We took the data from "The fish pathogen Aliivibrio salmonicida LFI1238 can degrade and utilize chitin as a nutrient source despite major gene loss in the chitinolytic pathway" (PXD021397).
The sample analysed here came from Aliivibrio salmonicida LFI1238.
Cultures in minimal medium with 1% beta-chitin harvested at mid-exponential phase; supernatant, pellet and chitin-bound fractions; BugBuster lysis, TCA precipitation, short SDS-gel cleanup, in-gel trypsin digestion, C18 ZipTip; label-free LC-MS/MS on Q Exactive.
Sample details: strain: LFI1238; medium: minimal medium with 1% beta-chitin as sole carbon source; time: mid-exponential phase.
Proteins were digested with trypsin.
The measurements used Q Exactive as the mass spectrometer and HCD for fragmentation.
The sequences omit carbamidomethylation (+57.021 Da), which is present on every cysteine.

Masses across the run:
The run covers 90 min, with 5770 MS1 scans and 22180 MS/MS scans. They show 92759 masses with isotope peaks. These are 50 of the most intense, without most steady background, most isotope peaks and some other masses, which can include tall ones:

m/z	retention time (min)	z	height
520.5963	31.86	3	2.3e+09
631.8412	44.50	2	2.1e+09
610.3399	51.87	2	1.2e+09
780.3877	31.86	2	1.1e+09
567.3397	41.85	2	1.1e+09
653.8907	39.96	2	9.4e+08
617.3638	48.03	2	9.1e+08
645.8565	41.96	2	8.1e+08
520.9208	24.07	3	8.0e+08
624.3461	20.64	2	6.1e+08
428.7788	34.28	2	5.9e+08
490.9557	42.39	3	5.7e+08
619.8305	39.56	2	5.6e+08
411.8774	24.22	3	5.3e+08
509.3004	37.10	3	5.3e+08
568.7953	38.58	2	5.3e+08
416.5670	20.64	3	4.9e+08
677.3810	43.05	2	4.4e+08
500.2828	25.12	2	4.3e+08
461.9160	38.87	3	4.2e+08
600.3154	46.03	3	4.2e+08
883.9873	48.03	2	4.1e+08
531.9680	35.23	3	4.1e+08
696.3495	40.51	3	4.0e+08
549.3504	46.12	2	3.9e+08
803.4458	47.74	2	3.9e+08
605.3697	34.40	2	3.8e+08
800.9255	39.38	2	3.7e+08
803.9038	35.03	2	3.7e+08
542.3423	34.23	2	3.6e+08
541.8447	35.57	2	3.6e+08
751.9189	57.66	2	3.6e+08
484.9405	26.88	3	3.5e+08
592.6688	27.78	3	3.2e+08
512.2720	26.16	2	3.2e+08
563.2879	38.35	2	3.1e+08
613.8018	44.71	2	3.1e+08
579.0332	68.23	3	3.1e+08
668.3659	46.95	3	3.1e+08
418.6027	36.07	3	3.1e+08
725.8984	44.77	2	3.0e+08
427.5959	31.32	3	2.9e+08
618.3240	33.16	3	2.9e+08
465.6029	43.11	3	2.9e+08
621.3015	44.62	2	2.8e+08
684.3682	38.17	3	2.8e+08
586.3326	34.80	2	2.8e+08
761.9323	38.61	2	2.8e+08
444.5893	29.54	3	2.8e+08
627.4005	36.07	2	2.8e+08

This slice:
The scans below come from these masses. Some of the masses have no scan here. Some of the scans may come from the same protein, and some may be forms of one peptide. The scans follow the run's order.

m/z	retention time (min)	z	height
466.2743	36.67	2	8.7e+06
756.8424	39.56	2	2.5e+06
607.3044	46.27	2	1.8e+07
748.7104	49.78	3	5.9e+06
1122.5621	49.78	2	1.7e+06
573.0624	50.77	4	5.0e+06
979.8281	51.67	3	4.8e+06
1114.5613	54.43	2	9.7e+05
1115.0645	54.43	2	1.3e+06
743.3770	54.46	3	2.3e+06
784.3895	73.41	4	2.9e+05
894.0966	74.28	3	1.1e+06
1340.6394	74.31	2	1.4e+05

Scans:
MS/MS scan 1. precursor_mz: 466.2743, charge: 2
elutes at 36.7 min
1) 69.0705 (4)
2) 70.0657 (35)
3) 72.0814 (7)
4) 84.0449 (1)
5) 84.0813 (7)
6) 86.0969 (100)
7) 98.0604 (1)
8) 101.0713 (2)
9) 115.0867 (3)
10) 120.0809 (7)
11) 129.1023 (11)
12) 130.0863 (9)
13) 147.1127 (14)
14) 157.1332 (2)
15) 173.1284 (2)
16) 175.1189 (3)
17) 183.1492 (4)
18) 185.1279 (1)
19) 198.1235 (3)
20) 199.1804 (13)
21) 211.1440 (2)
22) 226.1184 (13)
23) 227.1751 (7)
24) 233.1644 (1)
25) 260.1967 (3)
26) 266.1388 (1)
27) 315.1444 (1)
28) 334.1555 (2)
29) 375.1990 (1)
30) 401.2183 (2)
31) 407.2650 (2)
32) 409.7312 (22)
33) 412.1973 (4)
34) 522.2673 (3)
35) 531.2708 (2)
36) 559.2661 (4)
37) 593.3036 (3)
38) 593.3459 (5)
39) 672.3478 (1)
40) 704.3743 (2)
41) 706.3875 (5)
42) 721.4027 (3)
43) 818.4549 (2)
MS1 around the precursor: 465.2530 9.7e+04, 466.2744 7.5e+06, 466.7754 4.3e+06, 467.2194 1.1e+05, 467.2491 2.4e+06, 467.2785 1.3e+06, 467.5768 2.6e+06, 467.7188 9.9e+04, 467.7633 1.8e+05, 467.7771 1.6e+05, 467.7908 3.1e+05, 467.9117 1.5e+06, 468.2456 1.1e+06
Interpretation: IPQWFIK, almost certain
From: Leucine--tRNA ligase (leuS, B6EIN2)
Identified fragments: y1 at 147.1127, y2 at 260.1967, y3 at 407.2650, y4 at 593.3459, y5 at 721.4027, y6 at 818.4549, y6^2+ at 409.7312, b2 at 211.1440, b5 at 672.3478, y1-H2O at 129.1023, y1-NH3 at 130.0863, y5-NH3 at 704.3743, y6-NH3^2+ at 401.2183, a2 at 183.1492, internal PQ-CO at 198.1235, internal PQ at 226.1184, internal QW at 315.1444, internal WF at 334.1555, internal PQW at 412.1973, internal PQWF at 559.2661, imm P at 70.0657, imm Q-NH3 at 84.0449, imm K-NH3 at 84.0813, imm L/I at 86.0969, imm Q at 101.0713, imm F at 120.0809

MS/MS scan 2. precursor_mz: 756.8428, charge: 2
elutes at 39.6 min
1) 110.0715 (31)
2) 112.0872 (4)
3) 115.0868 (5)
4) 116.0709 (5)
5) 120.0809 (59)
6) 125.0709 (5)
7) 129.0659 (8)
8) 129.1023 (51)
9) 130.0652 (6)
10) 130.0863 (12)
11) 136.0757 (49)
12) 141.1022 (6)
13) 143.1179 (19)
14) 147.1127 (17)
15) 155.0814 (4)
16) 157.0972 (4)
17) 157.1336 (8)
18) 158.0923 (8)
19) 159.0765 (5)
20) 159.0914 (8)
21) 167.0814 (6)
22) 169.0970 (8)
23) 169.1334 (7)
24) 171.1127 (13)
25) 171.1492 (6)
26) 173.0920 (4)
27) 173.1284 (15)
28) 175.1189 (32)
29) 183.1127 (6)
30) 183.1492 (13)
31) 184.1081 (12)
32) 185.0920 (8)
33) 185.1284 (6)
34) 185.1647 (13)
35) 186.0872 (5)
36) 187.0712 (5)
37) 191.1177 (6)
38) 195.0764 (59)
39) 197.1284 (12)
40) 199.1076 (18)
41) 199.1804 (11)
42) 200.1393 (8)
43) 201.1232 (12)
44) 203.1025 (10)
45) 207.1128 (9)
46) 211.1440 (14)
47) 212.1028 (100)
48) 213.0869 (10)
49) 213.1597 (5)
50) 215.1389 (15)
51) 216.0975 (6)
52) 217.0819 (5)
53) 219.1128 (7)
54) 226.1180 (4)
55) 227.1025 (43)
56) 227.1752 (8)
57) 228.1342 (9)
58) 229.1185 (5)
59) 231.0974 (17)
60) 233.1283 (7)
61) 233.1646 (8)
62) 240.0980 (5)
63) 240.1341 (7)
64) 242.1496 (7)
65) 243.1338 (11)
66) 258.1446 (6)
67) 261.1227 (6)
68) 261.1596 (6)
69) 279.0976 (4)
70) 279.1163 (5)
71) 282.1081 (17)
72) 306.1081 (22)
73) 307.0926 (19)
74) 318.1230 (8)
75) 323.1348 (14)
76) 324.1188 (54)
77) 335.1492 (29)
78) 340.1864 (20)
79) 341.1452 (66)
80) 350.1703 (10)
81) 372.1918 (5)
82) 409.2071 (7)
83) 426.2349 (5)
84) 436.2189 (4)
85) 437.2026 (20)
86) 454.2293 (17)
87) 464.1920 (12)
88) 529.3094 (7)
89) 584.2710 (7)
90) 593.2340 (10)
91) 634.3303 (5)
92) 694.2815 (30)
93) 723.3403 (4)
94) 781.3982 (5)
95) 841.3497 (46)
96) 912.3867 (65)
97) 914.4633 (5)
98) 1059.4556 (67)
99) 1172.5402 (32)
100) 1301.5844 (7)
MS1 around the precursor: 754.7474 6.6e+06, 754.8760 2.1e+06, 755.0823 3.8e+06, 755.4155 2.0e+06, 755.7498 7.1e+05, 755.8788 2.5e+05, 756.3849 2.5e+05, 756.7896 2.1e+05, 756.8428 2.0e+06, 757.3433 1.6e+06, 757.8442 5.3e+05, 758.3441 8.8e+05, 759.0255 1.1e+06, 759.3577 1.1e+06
Interpretation: NPELFAFTEECR, almost certain
From: Leucine--tRNA ligase (leuS, B6EIN2)
Identified fragments: y1 at 175.1189, y2 at 335.1492, y3 at 464.1920, y4 at 593.2340, y5 at 694.2815, y6 at 841.3497, y7 at 912.3867, y8 at 1059.4556, y9 at 1172.5402, y10 at 1301.5844, b2 at 212.1028, b3 at 341.1452, b4 at 454.2293, y1-NH3 at 158.0923, y2-NH3 at 318.1230, b2-NH3 at 195.0764, b3-H2O at 323.1348, b3-NH3 at 324.1188, b4-H2O at 436.2189, b4-NH3 at 437.2026, b5-NH3 at 584.2710, a2 at 184.1081, a4 at 426.2349, internal FA-CO at 191.1177, internal PE-CO at 199.1076, internal TE-CO at 203.1025, internal TE-H2O at 213.0869, internal EL-CO at 215.1389, internal FA at 219.1128, internal PE at 227.1025, internal TE at 231.0974, internal LF-CO at 233.1646, internal EL at 243.1338, internal LF at 261.1596, internal PEL at 340.1864, imm R-NH3 at 112.0872, imm F at 120.0809

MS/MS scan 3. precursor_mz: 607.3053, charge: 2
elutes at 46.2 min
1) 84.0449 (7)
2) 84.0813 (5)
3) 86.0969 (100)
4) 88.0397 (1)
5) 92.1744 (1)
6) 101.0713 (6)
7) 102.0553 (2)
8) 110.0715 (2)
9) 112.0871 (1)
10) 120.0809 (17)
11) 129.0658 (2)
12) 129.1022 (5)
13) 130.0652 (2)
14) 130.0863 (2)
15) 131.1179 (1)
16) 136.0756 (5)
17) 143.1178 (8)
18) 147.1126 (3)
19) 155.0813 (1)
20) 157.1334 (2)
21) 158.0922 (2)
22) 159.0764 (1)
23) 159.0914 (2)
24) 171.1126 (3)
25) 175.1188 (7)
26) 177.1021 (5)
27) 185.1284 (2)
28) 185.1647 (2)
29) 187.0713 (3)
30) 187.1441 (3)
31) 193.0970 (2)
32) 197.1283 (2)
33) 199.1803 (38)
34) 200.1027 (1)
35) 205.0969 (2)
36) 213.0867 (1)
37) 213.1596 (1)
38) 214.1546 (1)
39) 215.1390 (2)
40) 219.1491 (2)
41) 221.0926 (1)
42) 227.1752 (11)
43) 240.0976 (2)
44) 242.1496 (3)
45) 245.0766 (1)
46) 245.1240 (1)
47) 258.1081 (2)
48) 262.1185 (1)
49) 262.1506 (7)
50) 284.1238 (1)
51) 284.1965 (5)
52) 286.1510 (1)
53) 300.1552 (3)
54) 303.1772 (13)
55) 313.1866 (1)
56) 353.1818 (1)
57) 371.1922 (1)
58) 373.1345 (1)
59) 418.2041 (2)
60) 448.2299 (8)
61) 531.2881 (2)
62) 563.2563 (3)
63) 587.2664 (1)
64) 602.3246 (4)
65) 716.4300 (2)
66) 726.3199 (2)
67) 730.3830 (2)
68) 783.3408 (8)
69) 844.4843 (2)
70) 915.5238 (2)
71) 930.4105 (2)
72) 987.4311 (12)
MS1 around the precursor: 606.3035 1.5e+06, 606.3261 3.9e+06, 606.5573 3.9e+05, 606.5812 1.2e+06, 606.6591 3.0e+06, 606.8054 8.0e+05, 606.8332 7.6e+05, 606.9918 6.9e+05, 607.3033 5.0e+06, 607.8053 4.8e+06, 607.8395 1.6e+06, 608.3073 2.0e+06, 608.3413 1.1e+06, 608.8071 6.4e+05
Interpretation: LLGFGYDWSR, almost certain
From: Leucine--tRNA ligase (leuS, B6EIN2)
Identified fragments: y1 at 175.1188, y2 at 262.1506, y3 at 448.2299, y4 at 563.2563, y5 at 726.3199, y6 at 783.3408, y7 at 930.4105, y8 at 987.4311, b2 at 227.1752, b3 at 284.1965, y1-NH3 at 158.0922, y2-NH3 at 245.1240, a2 at 199.1803, internal LG-CO at 143.1178, internal LG at 171.1126, internal GF-CO at 177.1021, internal GY-CO at 193.0970, internal GF at 205.0969, internal GY at 221.0926, internal GFG at 262.1185, imm L/I at 86.0969, imm D at 88.0397, imm R-NH3 at 112.0871, imm F at 120.0809, imm Y at 136.0756, imm W at 159.0914

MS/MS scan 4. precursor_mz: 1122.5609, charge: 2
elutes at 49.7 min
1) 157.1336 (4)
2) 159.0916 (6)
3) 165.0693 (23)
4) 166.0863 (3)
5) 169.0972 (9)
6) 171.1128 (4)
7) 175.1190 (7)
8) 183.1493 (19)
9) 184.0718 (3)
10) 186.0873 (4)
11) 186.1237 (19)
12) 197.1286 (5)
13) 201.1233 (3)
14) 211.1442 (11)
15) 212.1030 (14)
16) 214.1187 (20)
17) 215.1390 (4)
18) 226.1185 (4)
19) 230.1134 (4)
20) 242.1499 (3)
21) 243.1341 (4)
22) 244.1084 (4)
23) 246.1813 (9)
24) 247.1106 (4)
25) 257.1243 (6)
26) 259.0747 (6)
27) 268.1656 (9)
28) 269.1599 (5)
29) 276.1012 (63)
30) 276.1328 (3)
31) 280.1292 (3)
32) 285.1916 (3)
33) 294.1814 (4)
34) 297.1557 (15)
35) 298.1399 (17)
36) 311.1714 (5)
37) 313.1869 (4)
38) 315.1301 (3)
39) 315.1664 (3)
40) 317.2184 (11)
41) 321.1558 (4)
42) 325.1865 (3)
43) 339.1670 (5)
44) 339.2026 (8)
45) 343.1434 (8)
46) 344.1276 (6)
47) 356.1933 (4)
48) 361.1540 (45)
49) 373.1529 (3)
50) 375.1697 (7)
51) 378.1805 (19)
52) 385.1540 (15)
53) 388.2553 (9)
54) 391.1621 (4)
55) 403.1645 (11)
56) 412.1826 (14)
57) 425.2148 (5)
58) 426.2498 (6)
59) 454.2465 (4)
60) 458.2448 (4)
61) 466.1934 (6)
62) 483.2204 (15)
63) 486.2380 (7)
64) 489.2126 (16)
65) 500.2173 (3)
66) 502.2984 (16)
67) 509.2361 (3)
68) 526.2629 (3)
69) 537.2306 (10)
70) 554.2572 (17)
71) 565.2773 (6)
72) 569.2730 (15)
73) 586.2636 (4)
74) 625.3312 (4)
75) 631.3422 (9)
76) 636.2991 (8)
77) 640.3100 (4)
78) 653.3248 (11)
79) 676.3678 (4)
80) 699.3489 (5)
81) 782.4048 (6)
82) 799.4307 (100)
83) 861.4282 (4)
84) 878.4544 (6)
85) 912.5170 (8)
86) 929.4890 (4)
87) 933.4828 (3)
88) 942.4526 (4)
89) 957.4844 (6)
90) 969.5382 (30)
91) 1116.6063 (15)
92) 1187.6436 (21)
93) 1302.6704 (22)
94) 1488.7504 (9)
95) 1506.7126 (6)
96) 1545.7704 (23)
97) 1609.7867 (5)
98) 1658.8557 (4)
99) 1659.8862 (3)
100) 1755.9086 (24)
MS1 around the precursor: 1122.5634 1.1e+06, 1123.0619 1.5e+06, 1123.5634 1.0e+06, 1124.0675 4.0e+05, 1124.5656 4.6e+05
Interpretation: NVM[+15.9949]QPIGWDAFGLPAENAAVK, almost certain
From: Leucine--tRNA ligase (leuS, B6EIN2)
Identified fragments: y2 at 246.1813, y3 at 317.2184, y4 at 388.2553, y5 at 502.2984, y6 at 631.3422, y8 at 799.4307, y9 at 912.5170, y10 at 969.5382, y11 at 1116.6063, y12 at 1187.6436, y13 at 1302.6704, y14 at 1488.7504, y15 at 1545.7704, y16 at 1658.8557, y17 at 1755.9086, y17^2+ at 878.4544, b2 at 214.1187, b3 at 361.1540, b4 at 489.2126, b5 at 586.2636, b6 at 699.3489, b8 at 942.4526, y8-NH3 at 782.4048, y18-H2O^2+ at 933.4828, b3-CH4SO at 297.1557, b3-H2O at 343.1434, b3-NH3 at 344.1276, b4-CH4SO at 425.2148, a2 at 186.1237, internal PA at 169.0972, internal IG at 171.1128, internal PI-CO at 183.1493, internal NA at 186.0873, internal PI at 211.1442, internal QP at 226.1185, internal AAV at 242.1499, internal GW at 244.1084, internal VM[+15.9949] at 247.1106, internal NAA at 257.1243, internal PIG at 268.1656, internal M[+15.9949]Q at 276.1012, internal AFG at 276.1328, internal PAE-H2O at 280.1292, internal PAE at 298.1399, internal AEN at 315.1301, internal QPI at 339.2026, internal NAAV at 356.1933, internal M[+15.9949]QP at 373.1529, internal VM[+15.9949]Q at 375.1697, internal DAFG at 391.1621, internal PAEN at 412.1826, internal PIGW at 454.2465, internal PAENA at 483.2204, internal M[+15.9949]QPI at 486.2380, internal PAENAA at 554.2572, internal PIGWD at 569.2730, internal PIGWDA at 640.3100, imm W at 159.0916

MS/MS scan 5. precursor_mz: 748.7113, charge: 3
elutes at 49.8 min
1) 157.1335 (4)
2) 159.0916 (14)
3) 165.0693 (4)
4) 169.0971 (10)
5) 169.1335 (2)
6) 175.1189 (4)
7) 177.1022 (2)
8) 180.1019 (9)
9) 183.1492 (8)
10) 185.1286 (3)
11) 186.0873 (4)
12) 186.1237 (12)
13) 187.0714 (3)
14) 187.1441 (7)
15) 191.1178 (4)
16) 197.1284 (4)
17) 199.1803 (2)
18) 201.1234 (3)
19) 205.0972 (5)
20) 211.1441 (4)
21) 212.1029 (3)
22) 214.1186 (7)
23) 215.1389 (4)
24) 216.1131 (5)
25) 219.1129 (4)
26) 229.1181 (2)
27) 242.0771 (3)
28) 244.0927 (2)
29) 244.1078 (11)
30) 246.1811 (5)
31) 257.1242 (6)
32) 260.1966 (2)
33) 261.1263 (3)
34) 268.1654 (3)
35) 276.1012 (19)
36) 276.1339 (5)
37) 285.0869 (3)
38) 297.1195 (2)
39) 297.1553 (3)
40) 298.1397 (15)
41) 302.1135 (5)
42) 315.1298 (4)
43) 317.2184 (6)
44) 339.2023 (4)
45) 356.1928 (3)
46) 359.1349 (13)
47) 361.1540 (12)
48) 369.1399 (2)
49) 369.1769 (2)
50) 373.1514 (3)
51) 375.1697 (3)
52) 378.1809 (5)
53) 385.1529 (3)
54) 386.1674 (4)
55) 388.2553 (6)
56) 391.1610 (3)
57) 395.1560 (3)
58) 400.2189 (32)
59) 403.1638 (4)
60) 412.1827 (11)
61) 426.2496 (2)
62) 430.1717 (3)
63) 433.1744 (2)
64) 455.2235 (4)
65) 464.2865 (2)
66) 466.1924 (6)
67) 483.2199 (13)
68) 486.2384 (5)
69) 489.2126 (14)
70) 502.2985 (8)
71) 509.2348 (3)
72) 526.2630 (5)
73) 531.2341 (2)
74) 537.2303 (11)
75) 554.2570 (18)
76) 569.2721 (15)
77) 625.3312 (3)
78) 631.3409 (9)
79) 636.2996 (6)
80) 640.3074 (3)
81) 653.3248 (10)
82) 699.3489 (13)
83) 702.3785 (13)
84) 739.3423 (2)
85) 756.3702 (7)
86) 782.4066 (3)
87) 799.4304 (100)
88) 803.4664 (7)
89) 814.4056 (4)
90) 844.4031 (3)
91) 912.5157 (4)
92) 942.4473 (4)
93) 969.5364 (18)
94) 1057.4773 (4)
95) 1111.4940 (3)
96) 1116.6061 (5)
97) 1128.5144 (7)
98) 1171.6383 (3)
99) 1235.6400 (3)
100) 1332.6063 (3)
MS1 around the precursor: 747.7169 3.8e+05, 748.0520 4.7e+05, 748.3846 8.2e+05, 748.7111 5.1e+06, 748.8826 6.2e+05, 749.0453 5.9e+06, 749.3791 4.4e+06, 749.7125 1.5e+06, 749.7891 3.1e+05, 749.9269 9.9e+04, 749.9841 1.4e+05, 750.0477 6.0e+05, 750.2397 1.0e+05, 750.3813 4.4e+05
Same neutral mass as scan 4, at another charge and at about the same time. The peaks in common include scan 4's y3, y4, y5, y6, y8, y9, y10 and y11.
Interpretation: NVM[+15.9949]QPIGWDAFGLPAENAAVK, almost certain
From: Leucine--tRNA ligase (leuS, B6EIN2)
Identified fragments: y2 at 246.1811, y3 at 317.2184, y4 at 388.2553, y5 at 502.2985, y6 at 631.3409, y7 at 702.3785, y8 at 799.4304, y8^2+ at 400.2189, y9 at 912.5157, y10 at 969.5364, y11 at 1116.6061, b2 at 214.1186, b3 at 361.1540, b4 at 489.2126, b6 at 699.3489, b7 at 756.3702, b8 at 942.4473, b9 at 1057.4773, b10 at 1128.5144, b12 at 1332.6063, y8-NH3 at 782.4066, b3-CH4SO at 297.1553, b7-NH3 at 739.3423, b10-NH3 at 1111.4940, a2 at 186.1237, internal PA at 169.0971, internal FG-CO at 177.1022, internal PI-CO at 183.1492, internal NA at 186.0873, internal DA at 187.0714, internal AF-CO at 191.1178, internal FG at 205.0972, internal PI at 211.1441, internal GW-CO at 216.1131, internal AF at 219.1129, internal EN at 244.0927, internal GW at 244.1078, internal NAA at 257.1242, internal PIG at 268.1654, internal M[+15.9949]Q at 276.1012, internal AFG at 276.1339, internal AEN-H2O at 297.1195, internal PAE at 298.1397, internal WD at 302.1135, internal AEN at 315.1298, internal QPI at 339.2023, internal NAAV at 356.1928, internal GWD at 359.1349, internal M[+15.9949]QP at 373.1514, internal VM[+15.9949]Q at 375.1697, internal AENA at 386.1674, internal DAFG at 391.1610, internal PAEN at 412.1827, internal GWDA at 430.1717, internal PAENA at 483.2199, internal M[+15.9949]QPI at 486.2384, internal PAENAA at 554.2570, internal PIGWD at 569.2721, internal PIGWDA at 640.3074, imm W at 159.0916

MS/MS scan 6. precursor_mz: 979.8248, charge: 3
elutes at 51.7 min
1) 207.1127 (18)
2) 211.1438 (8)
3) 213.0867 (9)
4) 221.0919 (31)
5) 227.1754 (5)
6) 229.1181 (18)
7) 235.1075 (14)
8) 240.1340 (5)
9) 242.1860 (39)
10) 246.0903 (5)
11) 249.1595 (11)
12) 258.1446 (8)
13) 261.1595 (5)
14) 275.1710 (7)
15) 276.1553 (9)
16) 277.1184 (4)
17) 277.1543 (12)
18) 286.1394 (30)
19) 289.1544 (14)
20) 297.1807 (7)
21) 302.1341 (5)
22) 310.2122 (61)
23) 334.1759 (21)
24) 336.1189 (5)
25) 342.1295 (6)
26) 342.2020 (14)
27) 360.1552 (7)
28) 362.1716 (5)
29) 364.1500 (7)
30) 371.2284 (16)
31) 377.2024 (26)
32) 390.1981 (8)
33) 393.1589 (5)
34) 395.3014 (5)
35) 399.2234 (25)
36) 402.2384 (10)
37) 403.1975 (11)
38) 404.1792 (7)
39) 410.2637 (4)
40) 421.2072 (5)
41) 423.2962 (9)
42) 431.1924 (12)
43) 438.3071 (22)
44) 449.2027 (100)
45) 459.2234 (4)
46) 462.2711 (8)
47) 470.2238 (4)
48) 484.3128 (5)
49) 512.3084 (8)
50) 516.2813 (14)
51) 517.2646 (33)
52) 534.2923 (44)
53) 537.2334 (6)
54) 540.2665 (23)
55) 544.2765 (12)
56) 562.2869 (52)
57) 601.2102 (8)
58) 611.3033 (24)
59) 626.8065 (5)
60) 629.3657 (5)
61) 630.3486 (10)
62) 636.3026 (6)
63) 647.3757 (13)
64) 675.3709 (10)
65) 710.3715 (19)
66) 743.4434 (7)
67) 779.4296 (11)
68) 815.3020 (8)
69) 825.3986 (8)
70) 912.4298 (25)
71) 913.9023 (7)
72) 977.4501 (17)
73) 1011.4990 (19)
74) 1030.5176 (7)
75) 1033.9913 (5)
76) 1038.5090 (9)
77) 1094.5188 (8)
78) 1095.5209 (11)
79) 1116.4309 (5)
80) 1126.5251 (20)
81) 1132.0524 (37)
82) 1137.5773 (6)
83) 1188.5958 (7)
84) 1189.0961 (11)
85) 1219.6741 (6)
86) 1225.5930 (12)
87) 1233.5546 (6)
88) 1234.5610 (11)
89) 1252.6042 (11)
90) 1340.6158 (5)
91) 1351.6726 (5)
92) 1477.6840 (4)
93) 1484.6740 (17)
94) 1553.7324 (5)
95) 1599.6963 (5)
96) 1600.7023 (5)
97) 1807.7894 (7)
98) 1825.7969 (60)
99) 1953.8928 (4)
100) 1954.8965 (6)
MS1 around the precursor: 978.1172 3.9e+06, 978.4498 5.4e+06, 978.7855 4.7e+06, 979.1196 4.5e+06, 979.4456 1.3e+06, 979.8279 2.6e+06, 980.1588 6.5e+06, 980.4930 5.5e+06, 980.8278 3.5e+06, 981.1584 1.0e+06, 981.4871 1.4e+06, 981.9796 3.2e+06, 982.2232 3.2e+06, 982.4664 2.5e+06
Interpretation: YGLDIIPVIKPEDGSDVDVSDVAYTEK, almost certain
From: Leucine--tRNA ligase (leuS, B6EIN2)
Identified fragments: y2 at 276.1553, y3 at 377.2024, y4 at 540.2665, y5 at 611.3033, y6 at 710.3715, y7 at 825.3986, y8 at 912.4298, y9 at 1011.4990, y10 at 1126.5251, y11 at 1225.5930, y12 at 1340.6158, y14 at 1484.6740, y15 at 1599.6963, y17 at 1825.7969, y18 at 1953.8928, y18^2+ at 977.4501, y19^2+ at 1033.9913, y21^2+ at 1132.0524, y22^2+ at 1188.5958, b2 at 221.0919, b3 at 334.1759, b4 at 449.2027, b5 at 562.2869, b6 at 675.3709, y2-H2O at 258.1446, y17-H2O at 1807.7894, b4-H2O at 431.1924, b5-H2O at 544.2765, a4 at 421.2072, a5 at 534.2923, a6 at 647.3757, internal AY-CO at 207.1127, internal IP at 211.1438, internal II at 227.1754, internal LD at 229.1181, internal AY at 235.1075, internal IK at 242.1860, internal GLD at 286.1394, internal SDV at 302.1341, internal IPV at 310.2122, internal PED at 342.1295, internal LDI at 342.2020, internal GLDI at 399.2234, internal IIPV at 423.2962, internal PVIK at 438.3071, internal KPED at 470.2238, internal PEDGSD at 601.2102, y22^2+ isotope at 1189.0961, y15 isotope at 1600.7023, y18 isotope at 1954.8965

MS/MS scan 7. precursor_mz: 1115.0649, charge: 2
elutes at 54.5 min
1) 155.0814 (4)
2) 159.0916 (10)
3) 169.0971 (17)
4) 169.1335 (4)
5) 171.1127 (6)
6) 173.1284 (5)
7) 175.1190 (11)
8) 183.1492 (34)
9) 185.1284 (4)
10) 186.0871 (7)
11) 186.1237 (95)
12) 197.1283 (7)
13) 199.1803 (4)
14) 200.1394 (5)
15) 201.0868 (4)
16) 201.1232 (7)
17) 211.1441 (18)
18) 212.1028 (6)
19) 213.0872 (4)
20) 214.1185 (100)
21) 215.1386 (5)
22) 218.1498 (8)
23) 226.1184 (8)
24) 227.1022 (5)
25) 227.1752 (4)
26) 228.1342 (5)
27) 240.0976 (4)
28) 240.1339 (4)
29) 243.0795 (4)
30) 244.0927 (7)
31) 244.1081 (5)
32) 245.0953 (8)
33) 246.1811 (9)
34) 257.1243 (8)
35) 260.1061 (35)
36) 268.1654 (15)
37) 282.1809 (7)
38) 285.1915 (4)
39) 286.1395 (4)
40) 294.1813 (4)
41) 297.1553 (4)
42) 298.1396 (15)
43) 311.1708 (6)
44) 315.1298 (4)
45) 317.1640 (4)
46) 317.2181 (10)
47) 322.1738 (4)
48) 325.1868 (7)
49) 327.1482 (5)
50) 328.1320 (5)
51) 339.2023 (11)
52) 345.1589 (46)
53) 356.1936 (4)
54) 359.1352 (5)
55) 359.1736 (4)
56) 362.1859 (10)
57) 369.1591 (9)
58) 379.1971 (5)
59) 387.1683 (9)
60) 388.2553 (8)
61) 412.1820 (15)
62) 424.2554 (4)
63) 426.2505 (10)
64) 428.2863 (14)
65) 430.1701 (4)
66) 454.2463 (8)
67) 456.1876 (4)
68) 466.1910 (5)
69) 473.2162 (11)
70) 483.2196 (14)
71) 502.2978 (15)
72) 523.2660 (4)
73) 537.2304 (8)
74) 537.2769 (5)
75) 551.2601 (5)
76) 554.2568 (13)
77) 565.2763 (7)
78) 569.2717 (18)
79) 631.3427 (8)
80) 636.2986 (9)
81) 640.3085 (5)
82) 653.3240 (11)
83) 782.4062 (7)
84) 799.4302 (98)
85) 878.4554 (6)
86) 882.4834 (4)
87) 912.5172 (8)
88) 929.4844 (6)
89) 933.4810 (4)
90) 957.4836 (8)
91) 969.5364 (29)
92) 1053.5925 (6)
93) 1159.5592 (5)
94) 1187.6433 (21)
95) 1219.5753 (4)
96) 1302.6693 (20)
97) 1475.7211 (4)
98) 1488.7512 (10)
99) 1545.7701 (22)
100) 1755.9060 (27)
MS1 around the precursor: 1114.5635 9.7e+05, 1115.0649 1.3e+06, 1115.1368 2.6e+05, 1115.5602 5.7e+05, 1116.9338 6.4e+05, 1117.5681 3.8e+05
Interpretation: NVMQPIGWDAFGLPAENAAVK at M+1, almost certain
From: Leucine--tRNA ligase (leuS, B6EIN2)
Identified fragments: y2 at 246.1811, y3 at 317.2181, y4 at 388.2553, y5 at 502.2978, y6 at 631.3427, y8 at 799.4302, y9 at 912.5172, y10 at 969.5364, y12 at 1187.6433, y13 at 1302.6693, y14 at 1488.7512, y15 at 1545.7701, y17 at 1755.9060, y17^2+ at 878.4554, b2 at 214.1185, b3 at 345.1589, b4 at 473.2162, y8-NH3 at 782.4062, y18-H2O^2+ at 933.4810, b3-H2O at 327.1482, b3-NH3 at 328.1320, b4-NH3 at 456.1876, a2 at 186.1237, a3 at 317.1640, internal PA at 169.0971, internal IG at 171.1127, internal PI-CO at 183.1492, internal NA at 186.0871, internal AE at 201.0868, internal PI at 211.1441, internal QP at 226.1184, internal EN at 244.0927, internal GW at 244.1081, internal NAA at 257.1243, internal MQ at 260.1061, internal PIG at 268.1654, internal LPA at 282.1809, internal PAE at 298.1396, internal AEN at 315.1298, internal QPI at 339.2023, internal NAAV at 356.1936, internal GWD at 359.1352, internal VMQ at 359.1736, internal PAEN at 412.1820, internal GWDA at 430.1701, internal PIGW at 454.2463, internal PAENA at 483.2196, internal PAENAA at 554.2568, internal PIGWD at 569.2717, internal PIGWDA at 640.3085, imm W at 159.0916

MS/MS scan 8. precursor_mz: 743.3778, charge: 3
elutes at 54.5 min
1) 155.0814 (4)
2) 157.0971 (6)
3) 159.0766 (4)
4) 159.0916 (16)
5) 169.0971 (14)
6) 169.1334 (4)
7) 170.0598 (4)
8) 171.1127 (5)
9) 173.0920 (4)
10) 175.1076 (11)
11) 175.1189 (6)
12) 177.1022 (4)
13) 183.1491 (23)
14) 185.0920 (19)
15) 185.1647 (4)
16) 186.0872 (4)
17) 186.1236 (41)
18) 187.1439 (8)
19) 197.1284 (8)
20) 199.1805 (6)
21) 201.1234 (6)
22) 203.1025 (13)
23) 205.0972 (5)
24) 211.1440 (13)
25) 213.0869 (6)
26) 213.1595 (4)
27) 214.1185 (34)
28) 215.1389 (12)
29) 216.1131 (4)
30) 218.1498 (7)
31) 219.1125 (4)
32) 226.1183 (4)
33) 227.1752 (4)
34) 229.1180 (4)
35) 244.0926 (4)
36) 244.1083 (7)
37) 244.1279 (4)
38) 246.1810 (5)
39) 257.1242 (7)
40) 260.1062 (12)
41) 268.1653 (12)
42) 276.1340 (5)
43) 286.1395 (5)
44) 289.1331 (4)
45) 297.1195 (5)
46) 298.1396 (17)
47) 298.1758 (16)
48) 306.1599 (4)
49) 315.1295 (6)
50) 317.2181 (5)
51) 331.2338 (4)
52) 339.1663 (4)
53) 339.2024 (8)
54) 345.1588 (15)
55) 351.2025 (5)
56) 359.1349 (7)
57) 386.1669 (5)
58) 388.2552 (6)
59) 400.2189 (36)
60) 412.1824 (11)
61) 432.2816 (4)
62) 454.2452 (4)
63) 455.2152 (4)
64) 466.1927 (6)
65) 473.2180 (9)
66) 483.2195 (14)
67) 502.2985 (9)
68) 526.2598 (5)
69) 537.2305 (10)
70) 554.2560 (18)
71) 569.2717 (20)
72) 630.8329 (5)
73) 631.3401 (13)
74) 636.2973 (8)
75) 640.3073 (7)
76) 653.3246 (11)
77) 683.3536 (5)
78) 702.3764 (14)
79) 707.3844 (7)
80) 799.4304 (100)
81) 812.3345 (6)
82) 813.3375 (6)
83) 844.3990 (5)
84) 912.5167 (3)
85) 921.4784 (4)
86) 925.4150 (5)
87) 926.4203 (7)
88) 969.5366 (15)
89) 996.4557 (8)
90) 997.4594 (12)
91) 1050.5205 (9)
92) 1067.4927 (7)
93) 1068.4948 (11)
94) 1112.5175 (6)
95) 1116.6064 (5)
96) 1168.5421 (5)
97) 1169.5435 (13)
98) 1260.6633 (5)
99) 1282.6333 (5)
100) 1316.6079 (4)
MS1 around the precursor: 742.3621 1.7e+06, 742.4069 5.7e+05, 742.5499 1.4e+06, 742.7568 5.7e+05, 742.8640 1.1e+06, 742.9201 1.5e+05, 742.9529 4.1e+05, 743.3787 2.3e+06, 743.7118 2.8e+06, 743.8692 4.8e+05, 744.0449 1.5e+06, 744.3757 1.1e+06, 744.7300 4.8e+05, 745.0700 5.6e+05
Compared with scan 4, the neutral mass is about 16.00 Da lighter. Recurring here: that scan's y3, y4, y5, y6, y8, y9, y10 and y11. Shifted by that mass: that scan's b3 to 345.1588, b4 to 473.2180, b6 to 683.3536.
Interpretation: NVMQPIGWDAFGLPAENAAVK, almost certain
From: Leucine--tRNA ligase (leuS, B6EIN2)
Identified fragments: y2 at 246.1810, y3 at 317.2181, y4 at 388.2552, y5 at 502.2985, y6 at 631.3401, y7 at 702.3764, y8 at 799.4304, y8^2+ at 400.2189, y9 at 912.5167, y10 at 969.5366, y11 at 1116.6064, b2 at 214.1185, b3 at 345.1588, b4 at 473.2180, b6 at 683.3536, b10 at 1112.5175, b12 at 1316.6079, a2 at 186.1236, internal NAA at 257.1242, internal PIG at 268.1653, internal AFG at 276.1340, internal AEN-H2O at 297.1195, internal PAE at 298.1396, internal AEN at 315.1295, internal QPI at 339.2024, internal GWD at 359.1349, internal AENA at 386.1669, internal PAEN at 412.1824, internal PIGW at 454.2452, internal PAENA at 483.2195, internal PAENAA at 554.2560, internal PIGWD at 569.2717, internal PIGWDA at 640.3073, imm W at 159.0916

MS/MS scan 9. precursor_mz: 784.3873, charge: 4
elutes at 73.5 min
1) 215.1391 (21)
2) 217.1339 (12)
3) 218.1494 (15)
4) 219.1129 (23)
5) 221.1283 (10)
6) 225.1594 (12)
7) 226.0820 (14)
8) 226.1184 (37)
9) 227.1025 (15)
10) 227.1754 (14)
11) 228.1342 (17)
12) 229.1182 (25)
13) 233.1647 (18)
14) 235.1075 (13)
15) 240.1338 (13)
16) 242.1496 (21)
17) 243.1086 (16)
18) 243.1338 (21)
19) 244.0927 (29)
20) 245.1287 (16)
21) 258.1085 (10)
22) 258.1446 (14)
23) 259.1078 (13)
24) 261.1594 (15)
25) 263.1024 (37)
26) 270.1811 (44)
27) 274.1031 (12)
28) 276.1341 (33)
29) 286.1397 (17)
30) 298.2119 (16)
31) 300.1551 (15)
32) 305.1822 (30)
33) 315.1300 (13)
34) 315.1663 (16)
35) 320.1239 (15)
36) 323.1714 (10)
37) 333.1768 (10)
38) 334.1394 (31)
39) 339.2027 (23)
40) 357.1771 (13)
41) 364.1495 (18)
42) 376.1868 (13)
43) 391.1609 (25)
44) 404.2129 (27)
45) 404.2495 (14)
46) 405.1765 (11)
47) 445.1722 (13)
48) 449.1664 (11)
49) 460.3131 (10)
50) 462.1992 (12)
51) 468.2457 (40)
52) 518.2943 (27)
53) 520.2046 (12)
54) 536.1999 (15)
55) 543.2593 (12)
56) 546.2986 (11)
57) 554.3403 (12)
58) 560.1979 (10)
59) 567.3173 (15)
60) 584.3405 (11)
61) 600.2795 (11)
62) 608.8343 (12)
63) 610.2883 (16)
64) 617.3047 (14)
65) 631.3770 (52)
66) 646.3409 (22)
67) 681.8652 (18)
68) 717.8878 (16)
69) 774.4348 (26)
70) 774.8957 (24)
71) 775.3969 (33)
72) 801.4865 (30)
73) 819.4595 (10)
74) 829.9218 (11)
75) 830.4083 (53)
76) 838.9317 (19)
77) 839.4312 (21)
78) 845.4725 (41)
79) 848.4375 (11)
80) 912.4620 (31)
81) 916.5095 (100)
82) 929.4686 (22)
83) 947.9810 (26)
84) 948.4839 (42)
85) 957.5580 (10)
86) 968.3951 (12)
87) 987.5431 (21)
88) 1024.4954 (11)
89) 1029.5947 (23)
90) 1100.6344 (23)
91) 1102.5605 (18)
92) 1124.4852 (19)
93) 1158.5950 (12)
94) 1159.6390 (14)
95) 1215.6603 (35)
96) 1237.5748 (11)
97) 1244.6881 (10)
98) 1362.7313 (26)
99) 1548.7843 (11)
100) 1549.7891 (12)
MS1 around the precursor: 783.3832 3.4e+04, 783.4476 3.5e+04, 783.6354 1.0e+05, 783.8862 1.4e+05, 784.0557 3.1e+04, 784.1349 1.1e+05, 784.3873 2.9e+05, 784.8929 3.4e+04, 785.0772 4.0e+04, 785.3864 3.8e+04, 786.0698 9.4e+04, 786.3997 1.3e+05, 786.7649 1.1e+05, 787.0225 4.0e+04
Interpretation: GVLFDSGEFDGLAFQDAFDAIAAKLEAEGK at M+3, almost certain
From: Leucine--tRNA ligase (leuS, B6EIN2)
Identified fragments: y3 at 333.1768, y4 at 404.2129, y6 at 646.3409, y7 at 774.4348, y8 at 845.4725, y9 at 916.5095, y10 at 1029.5947, y11 at 1100.6344, y12 at 1215.6603, y13 at 1362.7313, y13^2+ at 681.8652, y15 at 1548.7843, y15^2+ at 774.8957, y16^2+ at 838.9317, y17^2+ at 912.4620, y18^2+ at 947.9810, b3 at 270.1811, b11 at 1124.4852, b12 at 1237.5748, y3-H2O at 315.1663, y16-H2O^2+ at 829.9218, y16-NH3^2+ at 830.4083, internal GLA at 242.1496, internal AEG at 258.1085, internal SGE at 274.1031, internal DGL at 286.1397, internal DAI at 300.1551, internal QDA at 315.1300, internal FDG at 320.1239, internal GEF at 334.1394, internal DGLA at 357.1771, internal LFD at 376.1868, internal FQD at 391.1609, internal AFDA at 405.1765, internal GEFD at 449.1664, internal AFQD at 462.1992, y15^2+ isotope at 775.3969, y16^2+ isotope at 839.4312, y18^2+ isotope at 948.4839, y15 isotope at 1549.7891

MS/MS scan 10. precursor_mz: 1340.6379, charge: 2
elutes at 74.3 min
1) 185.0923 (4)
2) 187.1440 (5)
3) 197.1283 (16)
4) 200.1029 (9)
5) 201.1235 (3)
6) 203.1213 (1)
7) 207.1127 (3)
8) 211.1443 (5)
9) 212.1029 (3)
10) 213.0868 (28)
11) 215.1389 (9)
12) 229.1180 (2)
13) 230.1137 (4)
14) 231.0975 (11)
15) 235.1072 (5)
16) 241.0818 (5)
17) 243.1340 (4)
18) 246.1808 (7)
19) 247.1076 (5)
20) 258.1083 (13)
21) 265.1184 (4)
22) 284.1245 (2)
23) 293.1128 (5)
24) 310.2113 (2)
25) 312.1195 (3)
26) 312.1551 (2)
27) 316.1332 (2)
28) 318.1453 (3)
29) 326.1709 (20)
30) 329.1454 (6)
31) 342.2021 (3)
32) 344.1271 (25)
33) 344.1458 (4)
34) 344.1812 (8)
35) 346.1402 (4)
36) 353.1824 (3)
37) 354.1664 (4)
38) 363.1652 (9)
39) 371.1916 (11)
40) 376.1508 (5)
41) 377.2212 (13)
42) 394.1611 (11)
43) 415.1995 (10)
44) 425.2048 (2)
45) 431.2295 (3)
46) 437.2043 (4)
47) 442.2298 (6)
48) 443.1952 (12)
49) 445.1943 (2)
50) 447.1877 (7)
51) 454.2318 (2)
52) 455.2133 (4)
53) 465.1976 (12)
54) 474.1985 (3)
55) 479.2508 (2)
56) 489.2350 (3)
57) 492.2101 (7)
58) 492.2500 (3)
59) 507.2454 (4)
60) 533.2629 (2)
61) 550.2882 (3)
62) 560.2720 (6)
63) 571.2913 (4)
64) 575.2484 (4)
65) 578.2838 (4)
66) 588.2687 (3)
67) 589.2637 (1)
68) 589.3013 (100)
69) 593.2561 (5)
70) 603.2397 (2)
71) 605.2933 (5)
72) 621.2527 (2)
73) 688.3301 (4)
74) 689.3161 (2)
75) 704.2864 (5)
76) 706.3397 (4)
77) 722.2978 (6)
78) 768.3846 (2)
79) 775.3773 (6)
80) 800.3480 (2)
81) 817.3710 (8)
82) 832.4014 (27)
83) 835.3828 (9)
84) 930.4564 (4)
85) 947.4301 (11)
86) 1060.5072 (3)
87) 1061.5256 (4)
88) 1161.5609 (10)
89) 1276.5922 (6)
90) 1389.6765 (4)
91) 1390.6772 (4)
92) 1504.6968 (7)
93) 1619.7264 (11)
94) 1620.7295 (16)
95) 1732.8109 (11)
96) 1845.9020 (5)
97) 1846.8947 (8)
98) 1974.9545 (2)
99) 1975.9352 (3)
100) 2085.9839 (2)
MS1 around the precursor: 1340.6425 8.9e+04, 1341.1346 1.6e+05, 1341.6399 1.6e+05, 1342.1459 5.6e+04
Interpretation: ITEYAQELLDDLDTLDGWPDMVK, almost certain
From: Leucine--tRNA ligase (leuS, B6EIN2)
Identified fragments: y2 at 246.1808, y3 at 377.2212, y4 at 492.2500, y5 at 589.3013, y6 at 775.3773, y7 at 832.4014, y8 at 947.4301, y9 at 1060.5072, y10 at 1161.5609, y11 at 1276.5922, y12 at 1389.6765, y13 at 1504.6968, y14 at 1619.7264, y15 at 1732.8109, y16 at 1845.9020, b2 at 215.1389, b3 at 344.1812, b4 at 507.2454, b5 at 578.2838, b6 at 706.3397, b7 at 835.3828, y5-H2O at 571.2913, y18-NH3 at 2085.9839, b2-H2O at 197.1283, b3-H2O at 326.1709, b4-H2O at 489.2350, b5-H2O at 560.2720, b6-H2O at 688.3301, b6-NH3 at 689.3161, b7-H2O at 817.3710, b8-H2O at 930.4564, a2 at 187.1440, a4 at 479.2508, a5 at 550.2882, internal PD-CO at 185.0923, internal AQ at 200.1029, internal LD-CO at 201.1235, internal YA-CO at 207.1127, internal PD at 213.0868, internal LD at 229.1180, internal QE-CO at 230.1137, internal TE at 231.0975, internal YA at 235.1072, internal EL at 243.1340, internal QE at 258.1083, internal EY-CO at 265.1184, internal EY at 293.1128, internal AQE at 329.1454, internal LLD at 342.2021, internal PDM at 344.1271, internal LDD at 344.1458, internal DMV at 346.1402, internal QEL-H2O at 353.1824, internal YAQ at 363.1652, internal QEL at 371.1916, internal TEY-H2O at 376.1508, internal TEY at 394.1611, internal AQEL at 442.2298, internal PDMV at 443.1952, internal DLDT at 445.1943, internal TEYA at 465.1976, internal EYAQ at 492.2101, y12 isotope at 1390.6772, y14 isotope at 1620.7295, y16 isotope at 1846.8947

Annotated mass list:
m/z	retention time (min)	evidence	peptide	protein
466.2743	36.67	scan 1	IPQWFIK	leuS
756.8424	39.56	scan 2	NPELFAFTEECR	leuS
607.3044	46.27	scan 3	LLGFGYDWSR	leuS
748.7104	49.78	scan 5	NVM[+15.9949]QPIGWDAFGLPAENAAVK	leuS
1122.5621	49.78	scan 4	NVM[+15.9949]QPIGWDAFGLPAENAAVK	leuS
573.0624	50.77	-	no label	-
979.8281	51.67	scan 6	YGLDIIPVIKPEDGSDVDVSDVAYTEK	leuS
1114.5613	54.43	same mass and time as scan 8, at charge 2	NVMQPIGWDAFGLPAENAAVK	leuS
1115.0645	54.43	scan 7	NVMQPIGWDAFGLPAENAAVK at M+1	leuS
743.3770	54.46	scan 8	NVMQPIGWDAFGLPAENAAVK	leuS
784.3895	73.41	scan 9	GVLFDSGEFDGLAFQDAFDAIAAKLEAEGK at M+3	leuS
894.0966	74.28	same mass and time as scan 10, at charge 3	ITEYAQELLDDLDTLDGWPDMVK	leuS
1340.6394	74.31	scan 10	ITEYAQELLDDLDTLDGWPDMVK	leuS

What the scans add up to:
- Scans 1, 2, 3, 4, 5, 6, 7, 8, 9 and 10: 7 peptides of Leucine--tRNA ligase (leuS, B6EIN2). These scans cover residues 72-92, 114-123, 188-217, 275-286 and 352-408 of its 858 residues.